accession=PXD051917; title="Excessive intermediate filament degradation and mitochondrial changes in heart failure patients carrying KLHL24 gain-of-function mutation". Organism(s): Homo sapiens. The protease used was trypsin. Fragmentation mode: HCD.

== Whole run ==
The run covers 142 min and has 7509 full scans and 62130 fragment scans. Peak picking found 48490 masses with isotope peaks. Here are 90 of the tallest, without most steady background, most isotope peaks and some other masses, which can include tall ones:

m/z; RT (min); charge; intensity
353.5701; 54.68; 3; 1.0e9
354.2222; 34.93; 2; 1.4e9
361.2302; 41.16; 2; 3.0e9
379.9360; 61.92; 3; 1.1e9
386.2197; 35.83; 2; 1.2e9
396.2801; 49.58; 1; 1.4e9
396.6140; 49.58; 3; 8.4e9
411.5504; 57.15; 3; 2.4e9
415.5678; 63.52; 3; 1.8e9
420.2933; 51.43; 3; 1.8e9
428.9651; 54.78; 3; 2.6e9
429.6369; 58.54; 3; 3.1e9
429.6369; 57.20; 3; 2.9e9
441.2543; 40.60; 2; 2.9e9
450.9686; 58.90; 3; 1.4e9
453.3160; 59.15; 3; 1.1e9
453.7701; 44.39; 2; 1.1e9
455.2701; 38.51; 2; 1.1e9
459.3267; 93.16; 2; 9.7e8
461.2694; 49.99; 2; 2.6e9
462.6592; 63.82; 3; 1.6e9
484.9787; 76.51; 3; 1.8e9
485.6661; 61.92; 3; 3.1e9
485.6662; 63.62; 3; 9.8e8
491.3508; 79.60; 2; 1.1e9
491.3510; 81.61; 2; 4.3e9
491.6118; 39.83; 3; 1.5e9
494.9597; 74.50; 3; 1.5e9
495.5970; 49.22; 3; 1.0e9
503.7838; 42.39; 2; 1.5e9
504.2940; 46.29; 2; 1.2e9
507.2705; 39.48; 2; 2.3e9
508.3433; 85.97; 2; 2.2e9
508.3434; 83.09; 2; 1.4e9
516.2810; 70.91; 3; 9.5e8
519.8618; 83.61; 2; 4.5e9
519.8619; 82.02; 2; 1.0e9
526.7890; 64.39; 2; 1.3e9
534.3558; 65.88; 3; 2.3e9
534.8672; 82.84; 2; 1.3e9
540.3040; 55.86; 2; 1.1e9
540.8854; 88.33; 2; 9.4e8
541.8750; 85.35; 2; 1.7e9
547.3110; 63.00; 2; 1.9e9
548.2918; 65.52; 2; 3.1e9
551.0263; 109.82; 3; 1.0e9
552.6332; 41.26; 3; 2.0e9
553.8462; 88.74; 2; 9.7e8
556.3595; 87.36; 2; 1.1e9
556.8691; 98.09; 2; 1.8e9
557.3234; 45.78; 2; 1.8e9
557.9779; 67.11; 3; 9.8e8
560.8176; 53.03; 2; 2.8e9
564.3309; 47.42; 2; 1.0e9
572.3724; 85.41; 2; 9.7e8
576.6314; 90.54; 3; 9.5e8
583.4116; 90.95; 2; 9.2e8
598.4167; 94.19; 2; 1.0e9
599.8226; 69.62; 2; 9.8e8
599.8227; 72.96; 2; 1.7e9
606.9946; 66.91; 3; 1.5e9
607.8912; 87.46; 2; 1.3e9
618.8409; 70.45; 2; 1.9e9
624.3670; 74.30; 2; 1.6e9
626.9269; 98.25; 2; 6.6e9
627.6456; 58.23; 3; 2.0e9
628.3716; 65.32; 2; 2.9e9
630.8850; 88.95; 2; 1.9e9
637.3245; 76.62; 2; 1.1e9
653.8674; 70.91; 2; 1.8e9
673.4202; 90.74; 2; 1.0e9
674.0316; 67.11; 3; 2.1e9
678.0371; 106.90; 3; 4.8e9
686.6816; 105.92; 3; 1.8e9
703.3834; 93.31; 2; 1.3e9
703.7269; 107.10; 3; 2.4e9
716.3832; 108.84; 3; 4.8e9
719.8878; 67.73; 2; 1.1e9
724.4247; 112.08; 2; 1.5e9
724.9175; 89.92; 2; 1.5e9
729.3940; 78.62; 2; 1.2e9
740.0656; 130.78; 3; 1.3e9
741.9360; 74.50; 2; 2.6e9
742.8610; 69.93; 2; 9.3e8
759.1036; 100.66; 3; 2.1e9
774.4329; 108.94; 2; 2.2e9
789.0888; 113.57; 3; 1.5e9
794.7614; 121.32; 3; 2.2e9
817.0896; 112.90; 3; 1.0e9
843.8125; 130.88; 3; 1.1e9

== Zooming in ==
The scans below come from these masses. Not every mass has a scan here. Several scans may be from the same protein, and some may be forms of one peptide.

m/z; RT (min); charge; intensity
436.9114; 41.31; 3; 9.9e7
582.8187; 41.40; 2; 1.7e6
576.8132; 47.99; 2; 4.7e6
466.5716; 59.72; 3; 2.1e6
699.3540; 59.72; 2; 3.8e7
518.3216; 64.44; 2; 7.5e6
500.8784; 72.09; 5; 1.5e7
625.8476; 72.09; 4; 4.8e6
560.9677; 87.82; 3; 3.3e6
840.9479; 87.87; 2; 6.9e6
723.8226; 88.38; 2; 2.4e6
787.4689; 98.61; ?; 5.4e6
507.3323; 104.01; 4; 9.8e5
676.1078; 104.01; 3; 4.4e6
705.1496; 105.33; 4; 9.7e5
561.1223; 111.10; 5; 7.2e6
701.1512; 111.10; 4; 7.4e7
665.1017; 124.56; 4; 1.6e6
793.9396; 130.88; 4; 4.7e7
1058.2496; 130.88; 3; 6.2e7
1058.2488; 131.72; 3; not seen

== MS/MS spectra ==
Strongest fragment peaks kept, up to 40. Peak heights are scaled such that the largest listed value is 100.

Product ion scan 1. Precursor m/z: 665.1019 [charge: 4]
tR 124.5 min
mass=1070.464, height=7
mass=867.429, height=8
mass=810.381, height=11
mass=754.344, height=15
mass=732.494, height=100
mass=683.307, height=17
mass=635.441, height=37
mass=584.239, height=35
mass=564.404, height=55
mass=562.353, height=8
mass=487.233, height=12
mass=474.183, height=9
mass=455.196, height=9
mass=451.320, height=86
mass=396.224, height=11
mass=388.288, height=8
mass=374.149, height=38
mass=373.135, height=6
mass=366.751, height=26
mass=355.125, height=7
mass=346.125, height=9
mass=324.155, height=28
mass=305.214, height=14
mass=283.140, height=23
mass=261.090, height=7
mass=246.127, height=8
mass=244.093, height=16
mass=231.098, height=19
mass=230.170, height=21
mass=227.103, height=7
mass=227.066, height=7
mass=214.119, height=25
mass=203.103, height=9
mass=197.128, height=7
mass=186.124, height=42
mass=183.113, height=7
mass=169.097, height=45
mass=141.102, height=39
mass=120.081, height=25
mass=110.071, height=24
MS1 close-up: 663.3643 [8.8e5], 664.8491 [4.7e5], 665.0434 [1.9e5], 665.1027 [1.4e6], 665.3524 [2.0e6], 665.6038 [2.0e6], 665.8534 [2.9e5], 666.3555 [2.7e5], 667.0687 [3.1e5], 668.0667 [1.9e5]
Best candidate: NVC[Carbamidomethyl]LPPEMEVALTEDQVPALK[TMTpro]
Confidence in the match: 90%
From: Microtubule-associated protein 4 (MAP4, P27816)
Interpreted peaks: 141.102: int PA-CO, 169.097: int PA, 186.124: a2, 197.128: int VP, 203.103: int TE-CO, 214.119: b2, 227.103: int PE, 231.098: int TE, 244.093: int DQ, 261.090: int EM, 305.214: tag ion, 324.155: int PPE, 346.125: int TED, 355.125: int EDQ-H2O, 366.751: y4++, 373.135: int EDQ, 374.149: b3, 396.224: int QVPA, 451.320: y1, 455.196: int PPEM, 474.183: int TEDQ, 487.233: b4, 564.404: y2, 584.239: int PPEME, 635.441: y3, 683.307: int PPEMEV, 732.494: y4, 810.381: b7, 1070.464: b9

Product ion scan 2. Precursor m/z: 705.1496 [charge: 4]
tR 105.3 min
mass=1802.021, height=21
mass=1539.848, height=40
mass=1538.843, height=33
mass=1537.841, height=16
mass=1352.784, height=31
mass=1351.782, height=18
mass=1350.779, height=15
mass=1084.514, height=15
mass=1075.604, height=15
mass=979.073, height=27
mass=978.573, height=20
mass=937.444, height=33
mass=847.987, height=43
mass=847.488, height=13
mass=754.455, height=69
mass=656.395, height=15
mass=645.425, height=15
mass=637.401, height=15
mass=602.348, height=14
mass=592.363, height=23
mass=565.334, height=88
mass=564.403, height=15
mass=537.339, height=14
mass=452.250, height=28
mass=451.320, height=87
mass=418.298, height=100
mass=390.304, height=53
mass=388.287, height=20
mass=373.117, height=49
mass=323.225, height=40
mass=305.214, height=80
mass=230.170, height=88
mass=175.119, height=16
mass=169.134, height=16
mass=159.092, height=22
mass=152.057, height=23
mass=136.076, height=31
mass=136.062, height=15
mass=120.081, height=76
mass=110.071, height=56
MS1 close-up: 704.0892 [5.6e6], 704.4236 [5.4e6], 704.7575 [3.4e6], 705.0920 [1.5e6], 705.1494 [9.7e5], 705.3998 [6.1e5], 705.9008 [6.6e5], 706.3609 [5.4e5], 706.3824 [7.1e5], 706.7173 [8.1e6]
Best candidate: [TMTpro]-M[Oxidation]IPC[Carbamidomethyl]DFLIPVQTQHPIRK[TMTpro]
Confidence in the match: 90%
From: Glucose-6-phosphate isomerase (GPI, P06744)
Interpreted peaks: 110.071: immonium H, 120.081: immonium F, 305.214: tag ion, 373.117: int PC[Carbamidomethyl]D, 451.320: y1, 452.250: b1, 537.339: a2, 565.334: b2, 592.363: y7++, 656.395: y8++, 754.455: y10++, 937.444: b5, 1084.514: b6

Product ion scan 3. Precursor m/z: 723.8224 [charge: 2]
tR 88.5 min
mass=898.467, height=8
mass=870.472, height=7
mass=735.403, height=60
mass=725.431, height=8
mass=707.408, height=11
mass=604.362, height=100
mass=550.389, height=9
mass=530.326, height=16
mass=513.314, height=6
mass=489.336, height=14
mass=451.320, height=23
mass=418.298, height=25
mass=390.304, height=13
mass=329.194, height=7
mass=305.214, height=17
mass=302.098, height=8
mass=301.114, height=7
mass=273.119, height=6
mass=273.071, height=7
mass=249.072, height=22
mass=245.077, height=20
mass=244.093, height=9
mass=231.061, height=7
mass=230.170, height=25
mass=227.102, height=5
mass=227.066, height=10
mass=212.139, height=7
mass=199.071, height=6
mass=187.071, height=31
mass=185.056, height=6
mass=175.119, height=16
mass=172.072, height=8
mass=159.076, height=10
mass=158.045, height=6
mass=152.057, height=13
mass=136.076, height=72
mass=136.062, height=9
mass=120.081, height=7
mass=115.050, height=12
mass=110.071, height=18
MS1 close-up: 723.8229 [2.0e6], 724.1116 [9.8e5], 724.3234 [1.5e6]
Best candidate: [TMTpro]-LADMYGGGEDD
Confidence in the match: 99%
From: Cadherin-1 (CDH1, P12830) (or a close relative)
Interpreted peaks: 115.050: int GG, 136.076: immonium Y, 159.076: int AD-CO, 172.072: int GGG, 187.071: int AD, 227.066: int ED-H2O, 231.061: y2-H2O, 244.093: int GGE, 245.077: int ED, 249.072: y2, 301.114: int GGGE, 302.098: int GED, 305.214: tag ion, 390.304: a1, 418.298: b1, 489.336: b2, 604.362: b3, 707.408: a4, 735.403: b4, 870.472: a5, 898.467: b5

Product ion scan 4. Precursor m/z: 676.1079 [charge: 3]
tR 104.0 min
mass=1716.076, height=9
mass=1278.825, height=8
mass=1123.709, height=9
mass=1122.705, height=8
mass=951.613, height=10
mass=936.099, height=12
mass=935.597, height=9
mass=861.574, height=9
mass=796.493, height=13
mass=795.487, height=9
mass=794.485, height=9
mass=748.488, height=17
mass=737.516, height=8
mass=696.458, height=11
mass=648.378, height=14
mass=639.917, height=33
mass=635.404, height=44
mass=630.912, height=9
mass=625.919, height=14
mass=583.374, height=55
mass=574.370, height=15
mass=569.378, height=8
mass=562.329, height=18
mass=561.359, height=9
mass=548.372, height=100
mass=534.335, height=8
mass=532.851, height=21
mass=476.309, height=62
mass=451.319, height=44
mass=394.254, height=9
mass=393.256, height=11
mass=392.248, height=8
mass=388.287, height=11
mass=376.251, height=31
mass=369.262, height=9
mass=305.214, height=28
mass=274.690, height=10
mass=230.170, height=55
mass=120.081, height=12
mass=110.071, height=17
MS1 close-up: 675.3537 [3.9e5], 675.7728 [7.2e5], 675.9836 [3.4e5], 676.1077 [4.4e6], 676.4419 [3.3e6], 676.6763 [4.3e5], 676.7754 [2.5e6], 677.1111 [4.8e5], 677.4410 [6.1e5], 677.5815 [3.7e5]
Best candidate: [TMTpro]-K[TMTpro]VDLTLLSPK[TMTpro]
Confidence in the match: 99%
From: a variant or close relative of Microtubule-associated protein 4 (MAP4, P27816)
Interpreted peaks: 274.690: y2++, 305.214: tag ion, 369.262: b1++, 451.319: y1, 476.309: b3++, 532.851: b4++, 548.372: y2, 574.370: b5-H2O++, 583.374: b5++, 630.912: b6-H2O++, 635.404: y3, 639.917: b6++, 696.458: b7++, 737.516: b1, 748.488: y4, 861.574: y5, 951.613: b3, 1278.825: b6

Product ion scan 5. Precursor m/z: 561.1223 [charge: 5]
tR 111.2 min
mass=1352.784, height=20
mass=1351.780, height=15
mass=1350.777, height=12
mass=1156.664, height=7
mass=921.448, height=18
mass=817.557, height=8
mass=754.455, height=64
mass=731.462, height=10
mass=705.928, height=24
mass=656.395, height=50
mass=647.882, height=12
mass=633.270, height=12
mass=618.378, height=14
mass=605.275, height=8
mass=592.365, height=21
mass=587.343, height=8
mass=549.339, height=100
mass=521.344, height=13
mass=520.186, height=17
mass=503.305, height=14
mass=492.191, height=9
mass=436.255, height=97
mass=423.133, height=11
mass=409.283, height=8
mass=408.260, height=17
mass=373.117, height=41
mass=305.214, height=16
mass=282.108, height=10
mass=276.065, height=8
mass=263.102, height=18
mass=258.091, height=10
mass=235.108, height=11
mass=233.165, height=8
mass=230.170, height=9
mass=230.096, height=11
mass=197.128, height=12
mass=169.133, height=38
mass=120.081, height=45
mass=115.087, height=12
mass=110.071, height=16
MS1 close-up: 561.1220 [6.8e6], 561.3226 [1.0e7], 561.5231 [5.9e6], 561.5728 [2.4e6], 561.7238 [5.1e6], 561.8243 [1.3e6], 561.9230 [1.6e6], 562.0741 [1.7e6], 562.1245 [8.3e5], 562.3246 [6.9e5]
Relative to scan 2, this peptide measures about 15.99 Da lighter. The peaks in common include scan 2's y7++, y8++ and y10++. Shifted by that mass: that scan's b1 to 436.255, b2 to 549.339, b5 to 921.448.
Best candidate: [TMTpro]-MIPC[Carbamidomethyl]DFLIPVQTQHPIRK[TMTpro]
Confidence in the match: 90%
From: Glucose-6-phosphate isomerase (GPI, P06744)
Interpreted peaks: 110.071: immonium H, 120.081: immonium F, 169.133: int PV-CO, 197.128: int PV, 230.096: int PC[Carbamidomethyl]-CO, 235.108: int DF-CO, 258.091: int PC[Carbamidomethyl], 263.102: int DF, 276.065: int C[Carbamidomethyl]D, 305.214: tag ion, 373.117: int PC[Carbamidomethyl]D, 408.260: a1, 409.283: y4++, 423.133: int C[Carbamidomethyl]DF, 436.255: b1, 503.305: y10+++, 520.186: int PC[Carbamidomethyl]DF, 521.344: a2, 549.339: b2, 592.365: y7++, 633.270: int PC[Carbamidomethyl]DFL, 647.882: y8-NH3++, 656.395: y8++, 705.928: y9++, 754.455: y10++, 817.557: y4, 921.448: b5

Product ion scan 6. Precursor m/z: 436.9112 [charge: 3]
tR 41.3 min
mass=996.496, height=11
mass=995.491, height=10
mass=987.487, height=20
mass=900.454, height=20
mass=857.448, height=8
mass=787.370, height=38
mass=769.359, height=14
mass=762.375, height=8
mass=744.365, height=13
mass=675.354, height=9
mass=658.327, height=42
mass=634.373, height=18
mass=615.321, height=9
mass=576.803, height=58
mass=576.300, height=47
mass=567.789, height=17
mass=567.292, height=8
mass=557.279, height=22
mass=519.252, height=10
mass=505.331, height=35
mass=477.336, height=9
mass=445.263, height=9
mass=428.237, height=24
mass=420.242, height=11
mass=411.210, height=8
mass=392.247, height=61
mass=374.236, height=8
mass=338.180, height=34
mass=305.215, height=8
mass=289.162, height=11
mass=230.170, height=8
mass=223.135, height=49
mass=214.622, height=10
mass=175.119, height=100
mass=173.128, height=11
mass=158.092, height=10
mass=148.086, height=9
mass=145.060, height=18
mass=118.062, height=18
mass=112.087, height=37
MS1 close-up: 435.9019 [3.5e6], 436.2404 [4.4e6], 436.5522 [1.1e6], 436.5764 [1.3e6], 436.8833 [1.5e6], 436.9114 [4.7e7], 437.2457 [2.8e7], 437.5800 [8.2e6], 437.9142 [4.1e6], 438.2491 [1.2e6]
Best candidate: [TMTpro]-SLETENRR
Confidence in the match: 99%
From: Keratin, type I cytoskeletal 18 (KRT18, P05783) (or a close relative)
Interpreted peaks: 112.087: immonium R-NH3, 158.092: y1-NH3, 175.119: y1, 214.622: y3-NH3++, 223.135: y3++, 305.215: tag ion, 338.180: y5++, 392.247: b1, 428.237: y3-NH3, 445.263: y3, 477.336: a2, 505.331: b2, 557.279: y4-NH3, 634.373: b3, 658.327: y5-NH3, 675.354: y5, 787.370: y6-NH3, 900.454: y7-NH3

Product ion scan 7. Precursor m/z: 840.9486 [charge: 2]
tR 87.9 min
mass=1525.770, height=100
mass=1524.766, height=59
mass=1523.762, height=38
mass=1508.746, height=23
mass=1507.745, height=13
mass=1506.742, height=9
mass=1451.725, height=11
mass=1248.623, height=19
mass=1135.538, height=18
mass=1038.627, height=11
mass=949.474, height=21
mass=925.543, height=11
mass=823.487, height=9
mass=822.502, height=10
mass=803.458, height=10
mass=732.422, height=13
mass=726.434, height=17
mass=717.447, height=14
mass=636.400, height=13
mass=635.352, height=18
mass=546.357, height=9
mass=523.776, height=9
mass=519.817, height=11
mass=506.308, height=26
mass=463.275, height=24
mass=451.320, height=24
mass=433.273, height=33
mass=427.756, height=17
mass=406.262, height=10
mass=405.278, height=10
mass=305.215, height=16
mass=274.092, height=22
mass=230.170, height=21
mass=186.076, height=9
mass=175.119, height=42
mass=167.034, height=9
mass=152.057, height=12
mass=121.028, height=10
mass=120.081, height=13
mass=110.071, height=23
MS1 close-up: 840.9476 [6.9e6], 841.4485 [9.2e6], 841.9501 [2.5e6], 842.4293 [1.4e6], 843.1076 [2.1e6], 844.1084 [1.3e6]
Best candidate: [TMTpro]-QLGEANEEFALR
Confidence in the match: 99%
From: Lipid droplet-regulating VLDL assembly factor AUP1 (AUP1, Q9Y679)
Interpreted peaks: 120.081: immonium F, 175.119: y1, 305.215: tag ion, 405.278: a1, 433.273: b1, 506.308: y4, 546.357: b2, 635.352: y5, 732.422: b4, 803.458: b5, 949.474: y8, 1135.538: y10, 1248.623: y11

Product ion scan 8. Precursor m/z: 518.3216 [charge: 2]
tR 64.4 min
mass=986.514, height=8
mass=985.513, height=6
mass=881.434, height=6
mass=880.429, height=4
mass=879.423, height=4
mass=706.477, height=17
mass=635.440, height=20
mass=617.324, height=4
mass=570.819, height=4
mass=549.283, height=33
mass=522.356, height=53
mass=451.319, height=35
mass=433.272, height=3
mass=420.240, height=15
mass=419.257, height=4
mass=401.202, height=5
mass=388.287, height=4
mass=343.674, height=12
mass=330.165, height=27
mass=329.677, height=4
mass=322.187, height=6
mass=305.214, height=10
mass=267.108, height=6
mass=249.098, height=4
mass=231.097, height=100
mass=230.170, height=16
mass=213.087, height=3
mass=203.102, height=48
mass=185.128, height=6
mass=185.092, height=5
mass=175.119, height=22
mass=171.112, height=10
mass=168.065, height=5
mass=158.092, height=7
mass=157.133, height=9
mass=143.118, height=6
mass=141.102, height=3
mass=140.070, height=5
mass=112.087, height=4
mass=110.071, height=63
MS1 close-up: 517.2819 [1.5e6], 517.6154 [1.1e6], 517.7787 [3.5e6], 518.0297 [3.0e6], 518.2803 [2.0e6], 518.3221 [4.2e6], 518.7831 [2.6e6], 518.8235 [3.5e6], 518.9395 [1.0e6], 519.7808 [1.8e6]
Best candidate: TEVALAK[TMTpro]
Confidence in the match: 98%
From: Microtubule-associated protein 4 (MAP4, P27816)
Interpreted peaks: 143.118: int VA-CO, 157.133: int AL-CO, 171.112: int VA, 185.128: int AL, 203.102: a2, 213.087: b2-H2O, 231.097: b2, 305.214: tag ion, 330.165: b3, 401.202: b4, 451.319: y1, 522.356: y2, 635.440: y3, 706.477: y4

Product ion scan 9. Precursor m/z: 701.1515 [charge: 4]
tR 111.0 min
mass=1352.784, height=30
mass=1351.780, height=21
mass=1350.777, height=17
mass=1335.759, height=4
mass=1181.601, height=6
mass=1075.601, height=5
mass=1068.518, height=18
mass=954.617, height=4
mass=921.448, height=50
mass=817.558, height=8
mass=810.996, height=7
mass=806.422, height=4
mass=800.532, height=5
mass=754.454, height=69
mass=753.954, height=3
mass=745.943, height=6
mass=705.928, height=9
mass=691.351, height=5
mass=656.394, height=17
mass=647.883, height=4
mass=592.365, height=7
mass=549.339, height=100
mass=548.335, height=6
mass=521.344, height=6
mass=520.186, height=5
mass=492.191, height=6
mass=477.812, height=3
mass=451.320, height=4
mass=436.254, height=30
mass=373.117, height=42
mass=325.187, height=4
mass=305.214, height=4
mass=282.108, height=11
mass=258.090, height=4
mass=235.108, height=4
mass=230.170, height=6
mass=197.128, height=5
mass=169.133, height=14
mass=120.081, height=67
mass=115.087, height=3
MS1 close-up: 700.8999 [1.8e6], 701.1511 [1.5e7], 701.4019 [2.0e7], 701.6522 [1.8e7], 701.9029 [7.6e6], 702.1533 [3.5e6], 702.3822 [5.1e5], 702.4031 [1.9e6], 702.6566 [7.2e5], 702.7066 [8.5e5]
The same neutral mass as scan 5, at another charge and at about the same time. The peaks in common include scan 5's b1, b2, b5, y4, y7++, y8++, y9++ and y10++.
Best candidate: [TMTpro]-MIPC[Carbamidomethyl]DFLIPVQTQHPIRK[TMTpro]
Confidence in the match: 99%
From: Glucose-6-phosphate isomerase (GPI, P06744)
Interpreted peaks: 120.081: immonium F, 169.133: int PV-CO, 197.128: int PV, 258.090: int PC[Carbamidomethyl], 305.214: tag ion, 325.187: int PVQ, 373.117: int PC[Carbamidomethyl]D, 436.254: b1, 451.320: y1, 477.812: y5++, 520.186: int PC[Carbamidomethyl]DF, 521.344: a2, 549.339: b2, 592.365: y7++, 647.883: y8-NH3++, 656.394: y8++, 691.351: int PVQTQH, 705.928: y9++, 745.943: y10-NH3++, 754.454: y10++, 800.532: y4-NH3, 806.422: b4, 810.996: y11++, 817.558: y4, 921.448: b5, 954.617: y5, 1068.518: b6, 1181.601: b7

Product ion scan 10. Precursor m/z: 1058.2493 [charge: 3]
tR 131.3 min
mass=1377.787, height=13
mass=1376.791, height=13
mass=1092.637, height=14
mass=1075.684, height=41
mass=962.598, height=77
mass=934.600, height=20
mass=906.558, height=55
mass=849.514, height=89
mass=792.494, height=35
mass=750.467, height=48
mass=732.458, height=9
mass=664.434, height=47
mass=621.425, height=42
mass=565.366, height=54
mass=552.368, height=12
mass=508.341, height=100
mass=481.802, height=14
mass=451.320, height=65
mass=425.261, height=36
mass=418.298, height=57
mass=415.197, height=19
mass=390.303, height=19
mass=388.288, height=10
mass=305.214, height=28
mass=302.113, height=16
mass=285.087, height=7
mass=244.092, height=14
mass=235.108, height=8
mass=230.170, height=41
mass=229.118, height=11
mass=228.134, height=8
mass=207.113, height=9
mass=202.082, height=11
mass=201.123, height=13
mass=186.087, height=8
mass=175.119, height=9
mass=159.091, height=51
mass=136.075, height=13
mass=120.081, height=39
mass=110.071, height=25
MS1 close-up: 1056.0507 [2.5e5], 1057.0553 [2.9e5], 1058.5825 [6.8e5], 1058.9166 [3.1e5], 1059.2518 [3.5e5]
Best candidate: [TMTpro]-IFVQGIIWDINSFDQWGVELGK[TMTpro]
Confidence in the match: 99%
From: Glucose-6-phosphate isomerase (GPI, P06744)
Interpreted peaks: 120.081: immonium F, 159.091: immonium W, 186.087: int QG, 201.123: int DI-CO, 202.082: int NS, 207.113: int SF-CO, 228.134: int VQ, 229.118: int DI, 235.108: int SF, 244.092: int DQ, 302.113: int WD, 305.214: tag ion, 390.303: a1, 415.197: int IWD, 418.298: b1, 451.320: y1, 508.341: y2, 565.366: b2, 621.425: y3, 664.434: b3, 732.458: y4-H2O, 750.467: y4, 792.494: b4, 849.514: b5, 906.558: y6, 934.600: a6, 962.598: b6, 1075.684: b7, 1092.637: y7, 1376.791: b9, 1377.787: b9 isotope

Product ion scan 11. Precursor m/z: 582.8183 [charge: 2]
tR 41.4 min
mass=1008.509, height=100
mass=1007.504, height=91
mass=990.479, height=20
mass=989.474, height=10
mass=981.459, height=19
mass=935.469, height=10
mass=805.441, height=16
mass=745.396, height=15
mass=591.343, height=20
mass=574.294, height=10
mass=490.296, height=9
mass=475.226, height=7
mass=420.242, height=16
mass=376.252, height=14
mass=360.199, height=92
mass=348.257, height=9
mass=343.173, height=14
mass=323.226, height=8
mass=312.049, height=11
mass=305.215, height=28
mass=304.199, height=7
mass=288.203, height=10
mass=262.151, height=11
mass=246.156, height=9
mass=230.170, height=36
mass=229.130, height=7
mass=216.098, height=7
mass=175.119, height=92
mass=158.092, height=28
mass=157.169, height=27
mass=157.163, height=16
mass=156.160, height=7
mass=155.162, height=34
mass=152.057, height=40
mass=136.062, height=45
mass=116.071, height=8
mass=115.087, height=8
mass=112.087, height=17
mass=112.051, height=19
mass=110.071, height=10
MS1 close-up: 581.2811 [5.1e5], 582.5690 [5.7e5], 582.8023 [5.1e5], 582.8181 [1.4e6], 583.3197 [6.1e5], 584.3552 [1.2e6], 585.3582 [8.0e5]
Best candidate: [TMTpro]-ANTVDNAR
Confidence in the match: 99%
From: Keratin, type I cytoskeletal 18 (KRT18, P05783) (or a close relative)
Interpreted peaks: 112.087: immonium R-NH3, 158.092: y1-NH3, 175.119: y1, 229.130: y2-NH3, 246.156: y2, 305.215: tag ion, 343.173: y3-NH3, 348.257: a1, 360.199: y3, 376.252: b1, 475.226: y4, 490.296: b2, 574.294: y5, 591.343: b3, 805.441: b5

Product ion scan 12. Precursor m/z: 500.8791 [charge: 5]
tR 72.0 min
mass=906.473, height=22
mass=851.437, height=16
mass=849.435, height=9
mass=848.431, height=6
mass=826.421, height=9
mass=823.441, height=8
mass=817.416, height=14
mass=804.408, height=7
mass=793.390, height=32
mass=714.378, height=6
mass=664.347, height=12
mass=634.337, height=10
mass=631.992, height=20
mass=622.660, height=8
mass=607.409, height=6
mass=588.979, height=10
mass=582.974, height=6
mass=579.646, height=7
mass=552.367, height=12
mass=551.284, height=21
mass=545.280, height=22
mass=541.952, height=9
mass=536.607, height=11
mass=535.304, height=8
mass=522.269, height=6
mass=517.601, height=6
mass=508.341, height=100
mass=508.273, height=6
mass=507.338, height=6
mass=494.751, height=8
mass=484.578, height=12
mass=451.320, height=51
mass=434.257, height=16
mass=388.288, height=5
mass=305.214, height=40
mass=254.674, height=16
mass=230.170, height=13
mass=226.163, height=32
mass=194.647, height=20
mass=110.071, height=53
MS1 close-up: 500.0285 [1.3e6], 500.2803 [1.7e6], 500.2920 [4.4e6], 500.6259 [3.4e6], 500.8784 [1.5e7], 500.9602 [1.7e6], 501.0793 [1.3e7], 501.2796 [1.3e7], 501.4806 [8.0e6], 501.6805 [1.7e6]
Best candidate: [TMTpro]-ETEELHHDRVTLEVGK[TMTpro]
Confidence in the match: 99%
From: Endothelial differentiation-related factor 1 (EDF1, O60869)
Interpreted peaks: 110.071: immonium H, 226.163: y1++, 254.674: y2++, 305.214: tag ion, 434.257: b1, 451.320: y1, 484.578: b9+++, 508.341: y2, 517.601: b10+++, 522.269: b6++, 535.304: b2, 551.284: b11+++, 588.979: b12+++, 607.409: y3, 631.992: b13+++, 664.347: b3, 793.390: b4, 817.416: b11-H2O++, 826.421: b11++, 906.473: b5

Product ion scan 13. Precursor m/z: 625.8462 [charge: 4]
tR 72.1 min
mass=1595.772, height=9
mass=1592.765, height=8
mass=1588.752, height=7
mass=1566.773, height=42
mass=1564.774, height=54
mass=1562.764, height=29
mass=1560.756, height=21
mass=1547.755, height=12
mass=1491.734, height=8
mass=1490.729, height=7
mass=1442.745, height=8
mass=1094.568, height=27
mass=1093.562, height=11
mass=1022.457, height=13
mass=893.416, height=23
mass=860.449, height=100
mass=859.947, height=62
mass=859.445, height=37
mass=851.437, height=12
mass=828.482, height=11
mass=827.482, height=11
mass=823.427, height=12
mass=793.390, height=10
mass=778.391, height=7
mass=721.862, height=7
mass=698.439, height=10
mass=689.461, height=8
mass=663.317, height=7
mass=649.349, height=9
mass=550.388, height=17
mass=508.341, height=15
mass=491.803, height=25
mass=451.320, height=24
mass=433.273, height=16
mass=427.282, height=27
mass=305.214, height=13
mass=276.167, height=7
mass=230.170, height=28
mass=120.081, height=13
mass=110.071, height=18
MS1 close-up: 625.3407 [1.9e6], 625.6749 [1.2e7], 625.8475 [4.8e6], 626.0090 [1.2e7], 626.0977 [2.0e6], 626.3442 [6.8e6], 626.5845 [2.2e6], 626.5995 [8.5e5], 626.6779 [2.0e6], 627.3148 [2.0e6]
Same neutral mass as scan 12, in a different charge state and at about the same time. Shared peaks include that scan's b4, y1 and y2.
Best candidate: [TMTpro]-ETEELHHDRVTLEVGK[TMTpro]
Confidence in the match: 60%
Not ruled out: other (prob. 40%)
From: Endothelial differentiation-related factor 1 (EDF1, O60869), if the peptide is right
Interpreted peaks: 110.071: immonium H, 305.214: tag ion, 451.320: y1, 508.341: y2, 793.390: b4
Apparently also in the isolation window: [TMTpro]-QSEEDEFRVK[TMTpro], charge 3, m/z 625.68; its peaks: 550.388: y2, 649.349: b3, 778.391: b4, 893.416: b5, 1022.457: b6, 1442.745: y9

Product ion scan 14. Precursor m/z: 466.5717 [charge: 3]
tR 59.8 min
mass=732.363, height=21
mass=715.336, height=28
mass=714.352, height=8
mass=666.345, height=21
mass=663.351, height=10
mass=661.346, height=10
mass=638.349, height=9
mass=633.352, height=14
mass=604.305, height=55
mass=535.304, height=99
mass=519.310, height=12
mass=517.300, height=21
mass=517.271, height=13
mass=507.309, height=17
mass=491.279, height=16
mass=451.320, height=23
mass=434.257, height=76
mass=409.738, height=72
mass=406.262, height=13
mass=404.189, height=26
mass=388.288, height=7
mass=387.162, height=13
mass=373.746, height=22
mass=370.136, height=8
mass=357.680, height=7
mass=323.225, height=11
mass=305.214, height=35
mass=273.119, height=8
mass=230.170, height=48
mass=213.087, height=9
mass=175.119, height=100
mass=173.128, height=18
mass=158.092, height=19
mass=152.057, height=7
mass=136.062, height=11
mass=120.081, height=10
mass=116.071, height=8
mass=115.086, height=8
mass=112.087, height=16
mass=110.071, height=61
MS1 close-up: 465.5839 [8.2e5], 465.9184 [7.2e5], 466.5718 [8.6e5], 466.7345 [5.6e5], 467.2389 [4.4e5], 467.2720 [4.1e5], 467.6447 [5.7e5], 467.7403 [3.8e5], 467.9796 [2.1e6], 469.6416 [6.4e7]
Best candidate: [TMTpro]-ETMQSLNDR
Confidence in the match: 99%
From: Keratin, type I cytoskeletal 18 (KRT18, P05783) (or a close relative)
Interpreted peaks: 112.087: immonium R-NH3, 158.092: y1-NH3, 175.119: y1, 273.119: y2-NH3, 305.214: tag ion, 357.680: y6-H2O++, 387.162: y3-NH3, 404.189: y3, 406.262: a1, 434.257: b1, 507.309: a2, 517.271: y4, 535.304: b2, 604.305: y5, 638.349: a3, 666.345: b3, 714.352: y6-H2O, 715.336: y6-NH3, 732.363: y6

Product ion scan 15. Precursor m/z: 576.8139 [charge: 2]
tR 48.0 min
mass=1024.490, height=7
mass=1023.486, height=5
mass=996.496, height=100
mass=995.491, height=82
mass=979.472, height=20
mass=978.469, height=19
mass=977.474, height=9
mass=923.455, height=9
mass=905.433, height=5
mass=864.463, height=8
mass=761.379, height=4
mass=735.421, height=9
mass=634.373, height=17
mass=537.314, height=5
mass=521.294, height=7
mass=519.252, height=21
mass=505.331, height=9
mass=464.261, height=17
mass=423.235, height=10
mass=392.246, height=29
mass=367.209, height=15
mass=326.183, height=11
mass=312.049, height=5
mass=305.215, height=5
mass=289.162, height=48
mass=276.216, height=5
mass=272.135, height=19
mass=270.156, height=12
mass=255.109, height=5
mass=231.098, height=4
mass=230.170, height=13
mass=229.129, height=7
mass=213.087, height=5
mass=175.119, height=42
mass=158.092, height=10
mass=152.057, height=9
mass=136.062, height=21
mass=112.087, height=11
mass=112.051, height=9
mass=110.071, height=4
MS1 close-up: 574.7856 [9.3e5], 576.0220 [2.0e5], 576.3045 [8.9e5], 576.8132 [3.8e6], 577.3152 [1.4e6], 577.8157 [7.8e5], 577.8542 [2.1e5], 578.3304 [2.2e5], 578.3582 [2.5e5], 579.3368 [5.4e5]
Compared with scan 6, the neutral mass is about 156.10 Da lighter. Shared peaks include scan 6's b1, b2, b3 and y1. Shifted by that mass: that scan's y3 to 289.162 (y2 here), y5 to 519.252 (y4 here).
Best candidate: [TMTpro]-SLETENR
Confidence in the match: 99%
From: Keratin, type I cytoskeletal 18 (KRT18, P05783) (or a close relative)
Interpreted peaks: 112.087: immonium R-NH3, 158.092: y1-NH3, 175.119: y1, 272.135: y2-NH3, 289.162: y2, 305.215: tag ion, 392.246: b1, 505.331: b2, 519.252: y4, 634.373: b3, 735.421: b4, 761.379: y6, 864.463: b5

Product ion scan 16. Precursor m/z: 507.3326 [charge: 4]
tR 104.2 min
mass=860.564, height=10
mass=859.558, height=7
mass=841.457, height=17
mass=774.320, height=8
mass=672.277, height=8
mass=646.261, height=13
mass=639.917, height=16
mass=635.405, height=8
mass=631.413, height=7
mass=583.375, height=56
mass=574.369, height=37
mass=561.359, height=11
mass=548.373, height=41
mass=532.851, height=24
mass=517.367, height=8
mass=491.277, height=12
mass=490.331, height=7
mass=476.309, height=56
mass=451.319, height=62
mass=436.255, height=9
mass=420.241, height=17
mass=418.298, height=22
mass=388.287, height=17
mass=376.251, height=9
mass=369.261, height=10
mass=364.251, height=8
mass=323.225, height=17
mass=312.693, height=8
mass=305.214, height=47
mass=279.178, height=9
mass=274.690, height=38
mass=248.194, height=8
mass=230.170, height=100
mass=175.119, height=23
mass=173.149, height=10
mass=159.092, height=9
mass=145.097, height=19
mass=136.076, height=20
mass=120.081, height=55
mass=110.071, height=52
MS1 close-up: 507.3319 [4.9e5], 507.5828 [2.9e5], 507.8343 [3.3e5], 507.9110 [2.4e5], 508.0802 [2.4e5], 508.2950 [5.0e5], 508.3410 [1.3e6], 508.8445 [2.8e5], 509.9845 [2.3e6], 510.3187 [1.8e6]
Same neutral mass as scan 4, at another charge and at about the same time. Recurring here: that scan's b3++, b4++, b5++, b6++, y1, y2, y2++ and y3.
Best candidate: [TMTpro]-K[TMTpro]VDLTLLSPK[TMTpro]
Confidence in the match: 99%
From: a variant or close relative of Microtubule-associated protein 4 (MAP4, P27816)
Interpreted peaks: 274.690: y2++, 305.214: tag ion, 369.261: b1++, 451.319: y1, 476.309: b3++, 532.851: b4++, 548.373: y2, 574.369: b5-H2O++, 583.375: b5++, 635.405: y3, 639.917: b6++

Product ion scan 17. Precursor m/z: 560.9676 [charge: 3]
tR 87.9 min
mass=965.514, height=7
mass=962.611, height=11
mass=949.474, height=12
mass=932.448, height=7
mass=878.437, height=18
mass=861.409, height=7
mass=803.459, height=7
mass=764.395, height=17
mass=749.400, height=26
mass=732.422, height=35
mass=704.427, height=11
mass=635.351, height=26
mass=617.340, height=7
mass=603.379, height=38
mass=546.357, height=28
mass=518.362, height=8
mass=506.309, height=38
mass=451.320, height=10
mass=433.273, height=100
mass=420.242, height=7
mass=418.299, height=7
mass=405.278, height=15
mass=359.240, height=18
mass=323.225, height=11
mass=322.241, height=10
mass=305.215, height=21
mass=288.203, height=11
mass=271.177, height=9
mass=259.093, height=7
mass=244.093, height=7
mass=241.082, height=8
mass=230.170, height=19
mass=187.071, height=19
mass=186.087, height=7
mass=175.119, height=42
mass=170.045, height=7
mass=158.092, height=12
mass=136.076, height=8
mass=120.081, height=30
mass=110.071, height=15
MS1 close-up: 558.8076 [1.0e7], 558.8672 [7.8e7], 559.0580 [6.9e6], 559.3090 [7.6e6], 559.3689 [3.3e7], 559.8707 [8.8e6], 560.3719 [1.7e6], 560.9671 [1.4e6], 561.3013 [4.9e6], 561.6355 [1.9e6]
The same neutral mass as scan 7, at another charge and at about the same time. Recurring here: that scan's b1, b2, b4, b5, y1, y4, y5 and y8.
Best candidate: [TMTpro]-QLGEANEEFALR
Confidence in the match: 99%
From: Lipid droplet-regulating VLDL assembly factor AUP1 (AUP1, Q9Y679)
Interpreted peaks: 120.081: immonium F, 158.092: y1-NH3, 175.119: y1, 186.087: int AN, 187.071: int GE, 241.082: int EE-H2O, 244.093: int NE, 259.093: int EE, 271.177: y2-NH3, 288.203: y2, 305.215: tag ion, 359.240: y3, 405.278: a1, 433.273: b1, 506.309: y4, 518.362: a2, 546.357: b2, 603.379: b3, 617.340: y5-H2O, 635.351: y5, 704.427: a4, 732.422: b4, 764.395: y6, 803.459: b5, 861.409: y7-NH3, 878.437: y7, 932.448: y8-NH3, 949.474: y8

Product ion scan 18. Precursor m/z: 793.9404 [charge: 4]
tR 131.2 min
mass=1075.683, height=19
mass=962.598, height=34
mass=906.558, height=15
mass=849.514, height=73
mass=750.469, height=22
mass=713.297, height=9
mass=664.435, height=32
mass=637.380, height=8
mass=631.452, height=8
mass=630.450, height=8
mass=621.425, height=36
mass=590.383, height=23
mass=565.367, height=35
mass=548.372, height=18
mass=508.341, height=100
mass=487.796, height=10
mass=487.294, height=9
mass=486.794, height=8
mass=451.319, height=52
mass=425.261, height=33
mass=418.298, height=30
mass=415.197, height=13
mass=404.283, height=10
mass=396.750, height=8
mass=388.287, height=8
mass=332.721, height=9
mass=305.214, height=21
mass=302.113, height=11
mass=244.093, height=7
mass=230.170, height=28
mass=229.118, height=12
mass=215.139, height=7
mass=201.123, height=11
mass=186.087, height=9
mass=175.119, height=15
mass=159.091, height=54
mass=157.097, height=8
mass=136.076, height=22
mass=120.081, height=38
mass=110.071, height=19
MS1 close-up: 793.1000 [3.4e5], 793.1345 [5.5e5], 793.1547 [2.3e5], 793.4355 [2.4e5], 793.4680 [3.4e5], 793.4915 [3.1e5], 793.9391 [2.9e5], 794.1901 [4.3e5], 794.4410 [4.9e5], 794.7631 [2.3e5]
Same neutral mass as scan 10, at another charge and at about the same time. Recurring here: scan 10's b5, b6, b7, y1, y2, y3, y4 and y6.
Best candidate: [TMTpro]-IFVQGIIWDINSFDQWGVELGK[TMTpro]
Confidence in the match: 99%
From: Glucose-6-phosphate isomerase (GPI, P06744)
Interpreted peaks: 120.081: immonium F, 157.097: int GV, 159.091: immonium W, 186.087: int QG, 201.123: int DI-CO, 229.118: int DI, 244.093: int DQ, 302.113: int WD, 305.214: tag ion, 415.197: int IWD, 418.298: b1, 451.319: y1, 508.341: y2, 565.367: b2, 621.425: y3, 664.435: b3, 750.469: y4, 849.514: b5, 906.558: y6, 962.598: b6, 1075.683: b7

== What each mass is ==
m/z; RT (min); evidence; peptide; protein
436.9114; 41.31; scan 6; [TMTpro]-SLETENRR; KRT18 (or a close relative)
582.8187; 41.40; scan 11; [TMTpro]-ANTVDNAR; KRT18 (or a close relative)
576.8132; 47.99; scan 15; [TMTpro]-SLETENR; KRT18 (or a close relative)
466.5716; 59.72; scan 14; [TMTpro]-ETMQSLNDR; KRT18 (or a close relative)
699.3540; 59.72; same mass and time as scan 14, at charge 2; [TMTpro]-ETMQSLNDR; KRT18 (or a close relative)
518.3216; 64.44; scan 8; TEVALAK[TMTpro]; MAP4
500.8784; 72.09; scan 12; [TMTpro]-ETEELHHDRVTLEVGK[TMTpro]; EDF1
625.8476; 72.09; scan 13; [TMTpro]-ETEELHHDRVTLEVGK[TMTpro] (uncertain); EDF1, if the peptide is right
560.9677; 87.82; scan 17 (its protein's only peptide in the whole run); [TMTpro]-QLGEANEEFALR; AUP1 (rests on one peptide)
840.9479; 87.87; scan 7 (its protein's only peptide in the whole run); [TMTpro]-QLGEANEEFALR; AUP1 (rests on one peptide)
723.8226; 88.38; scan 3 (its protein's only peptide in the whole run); [TMTpro]-LADMYGGGEDD; CDH1 (or a close relative) (rests on one peptide)
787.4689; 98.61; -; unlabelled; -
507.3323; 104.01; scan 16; [TMTpro]-K[TMTpro]VDLTLLSPK[TMTpro]; a variant or close relative of MAP4
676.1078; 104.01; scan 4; [TMTpro]-K[TMTpro]VDLTLLSPK[TMTpro]; a variant or close relative of MAP4
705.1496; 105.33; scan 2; [TMTpro]-M[Oxidation]IPC[Carbamidomethyl]DFLIPVQTQHPIRK[TMTpro]; GPI
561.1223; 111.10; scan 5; [TMTpro]-MIPC[Carbamidomethyl]DFLIPVQTQHPIRK[TMTpro]; GPI
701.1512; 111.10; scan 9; [TMTpro]-MIPC[Carbamidomethyl]DFLIPVQTQHPIRK[TMTpro]; GPI
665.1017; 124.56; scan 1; NVC[Carbamidomethyl]LPPEMEVALTEDQVPALK[TMTpro]; MAP4
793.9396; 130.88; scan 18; [TMTpro]-IFVQGIIWDINSFDQWGVELGK[TMTpro]; GPI
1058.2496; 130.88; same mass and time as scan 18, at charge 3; [TMTpro]-IFVQGIIWDINSFDQWGVELGK[TMTpro]; GPI
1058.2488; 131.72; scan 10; [TMTpro]-IFVQGIIWDINSFDQWGVELGK[TMTpro]; GPI

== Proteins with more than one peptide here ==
- Scans 1, 4, 8 and 16: 3 peptides of Microtubule-associated protein 4 (MAP4, P27816) or of its close relatives.
- Scans 2, 5, 9, 10 and 18: 2 peptides of Glucose-6-phosphate isomerase (GPI, P06744). These scans cover residues 401-418 and 498-519 of its 558 residues.
- Scans 6, 11, 14 and 15: 4 peptides of Keratin, type I cytoskeletal 18 (KRT18, P05783). These scans cover residues 82-90, 100-107 and 142-149 of its 430 residues. 1 of the peptides could also come from a close relative.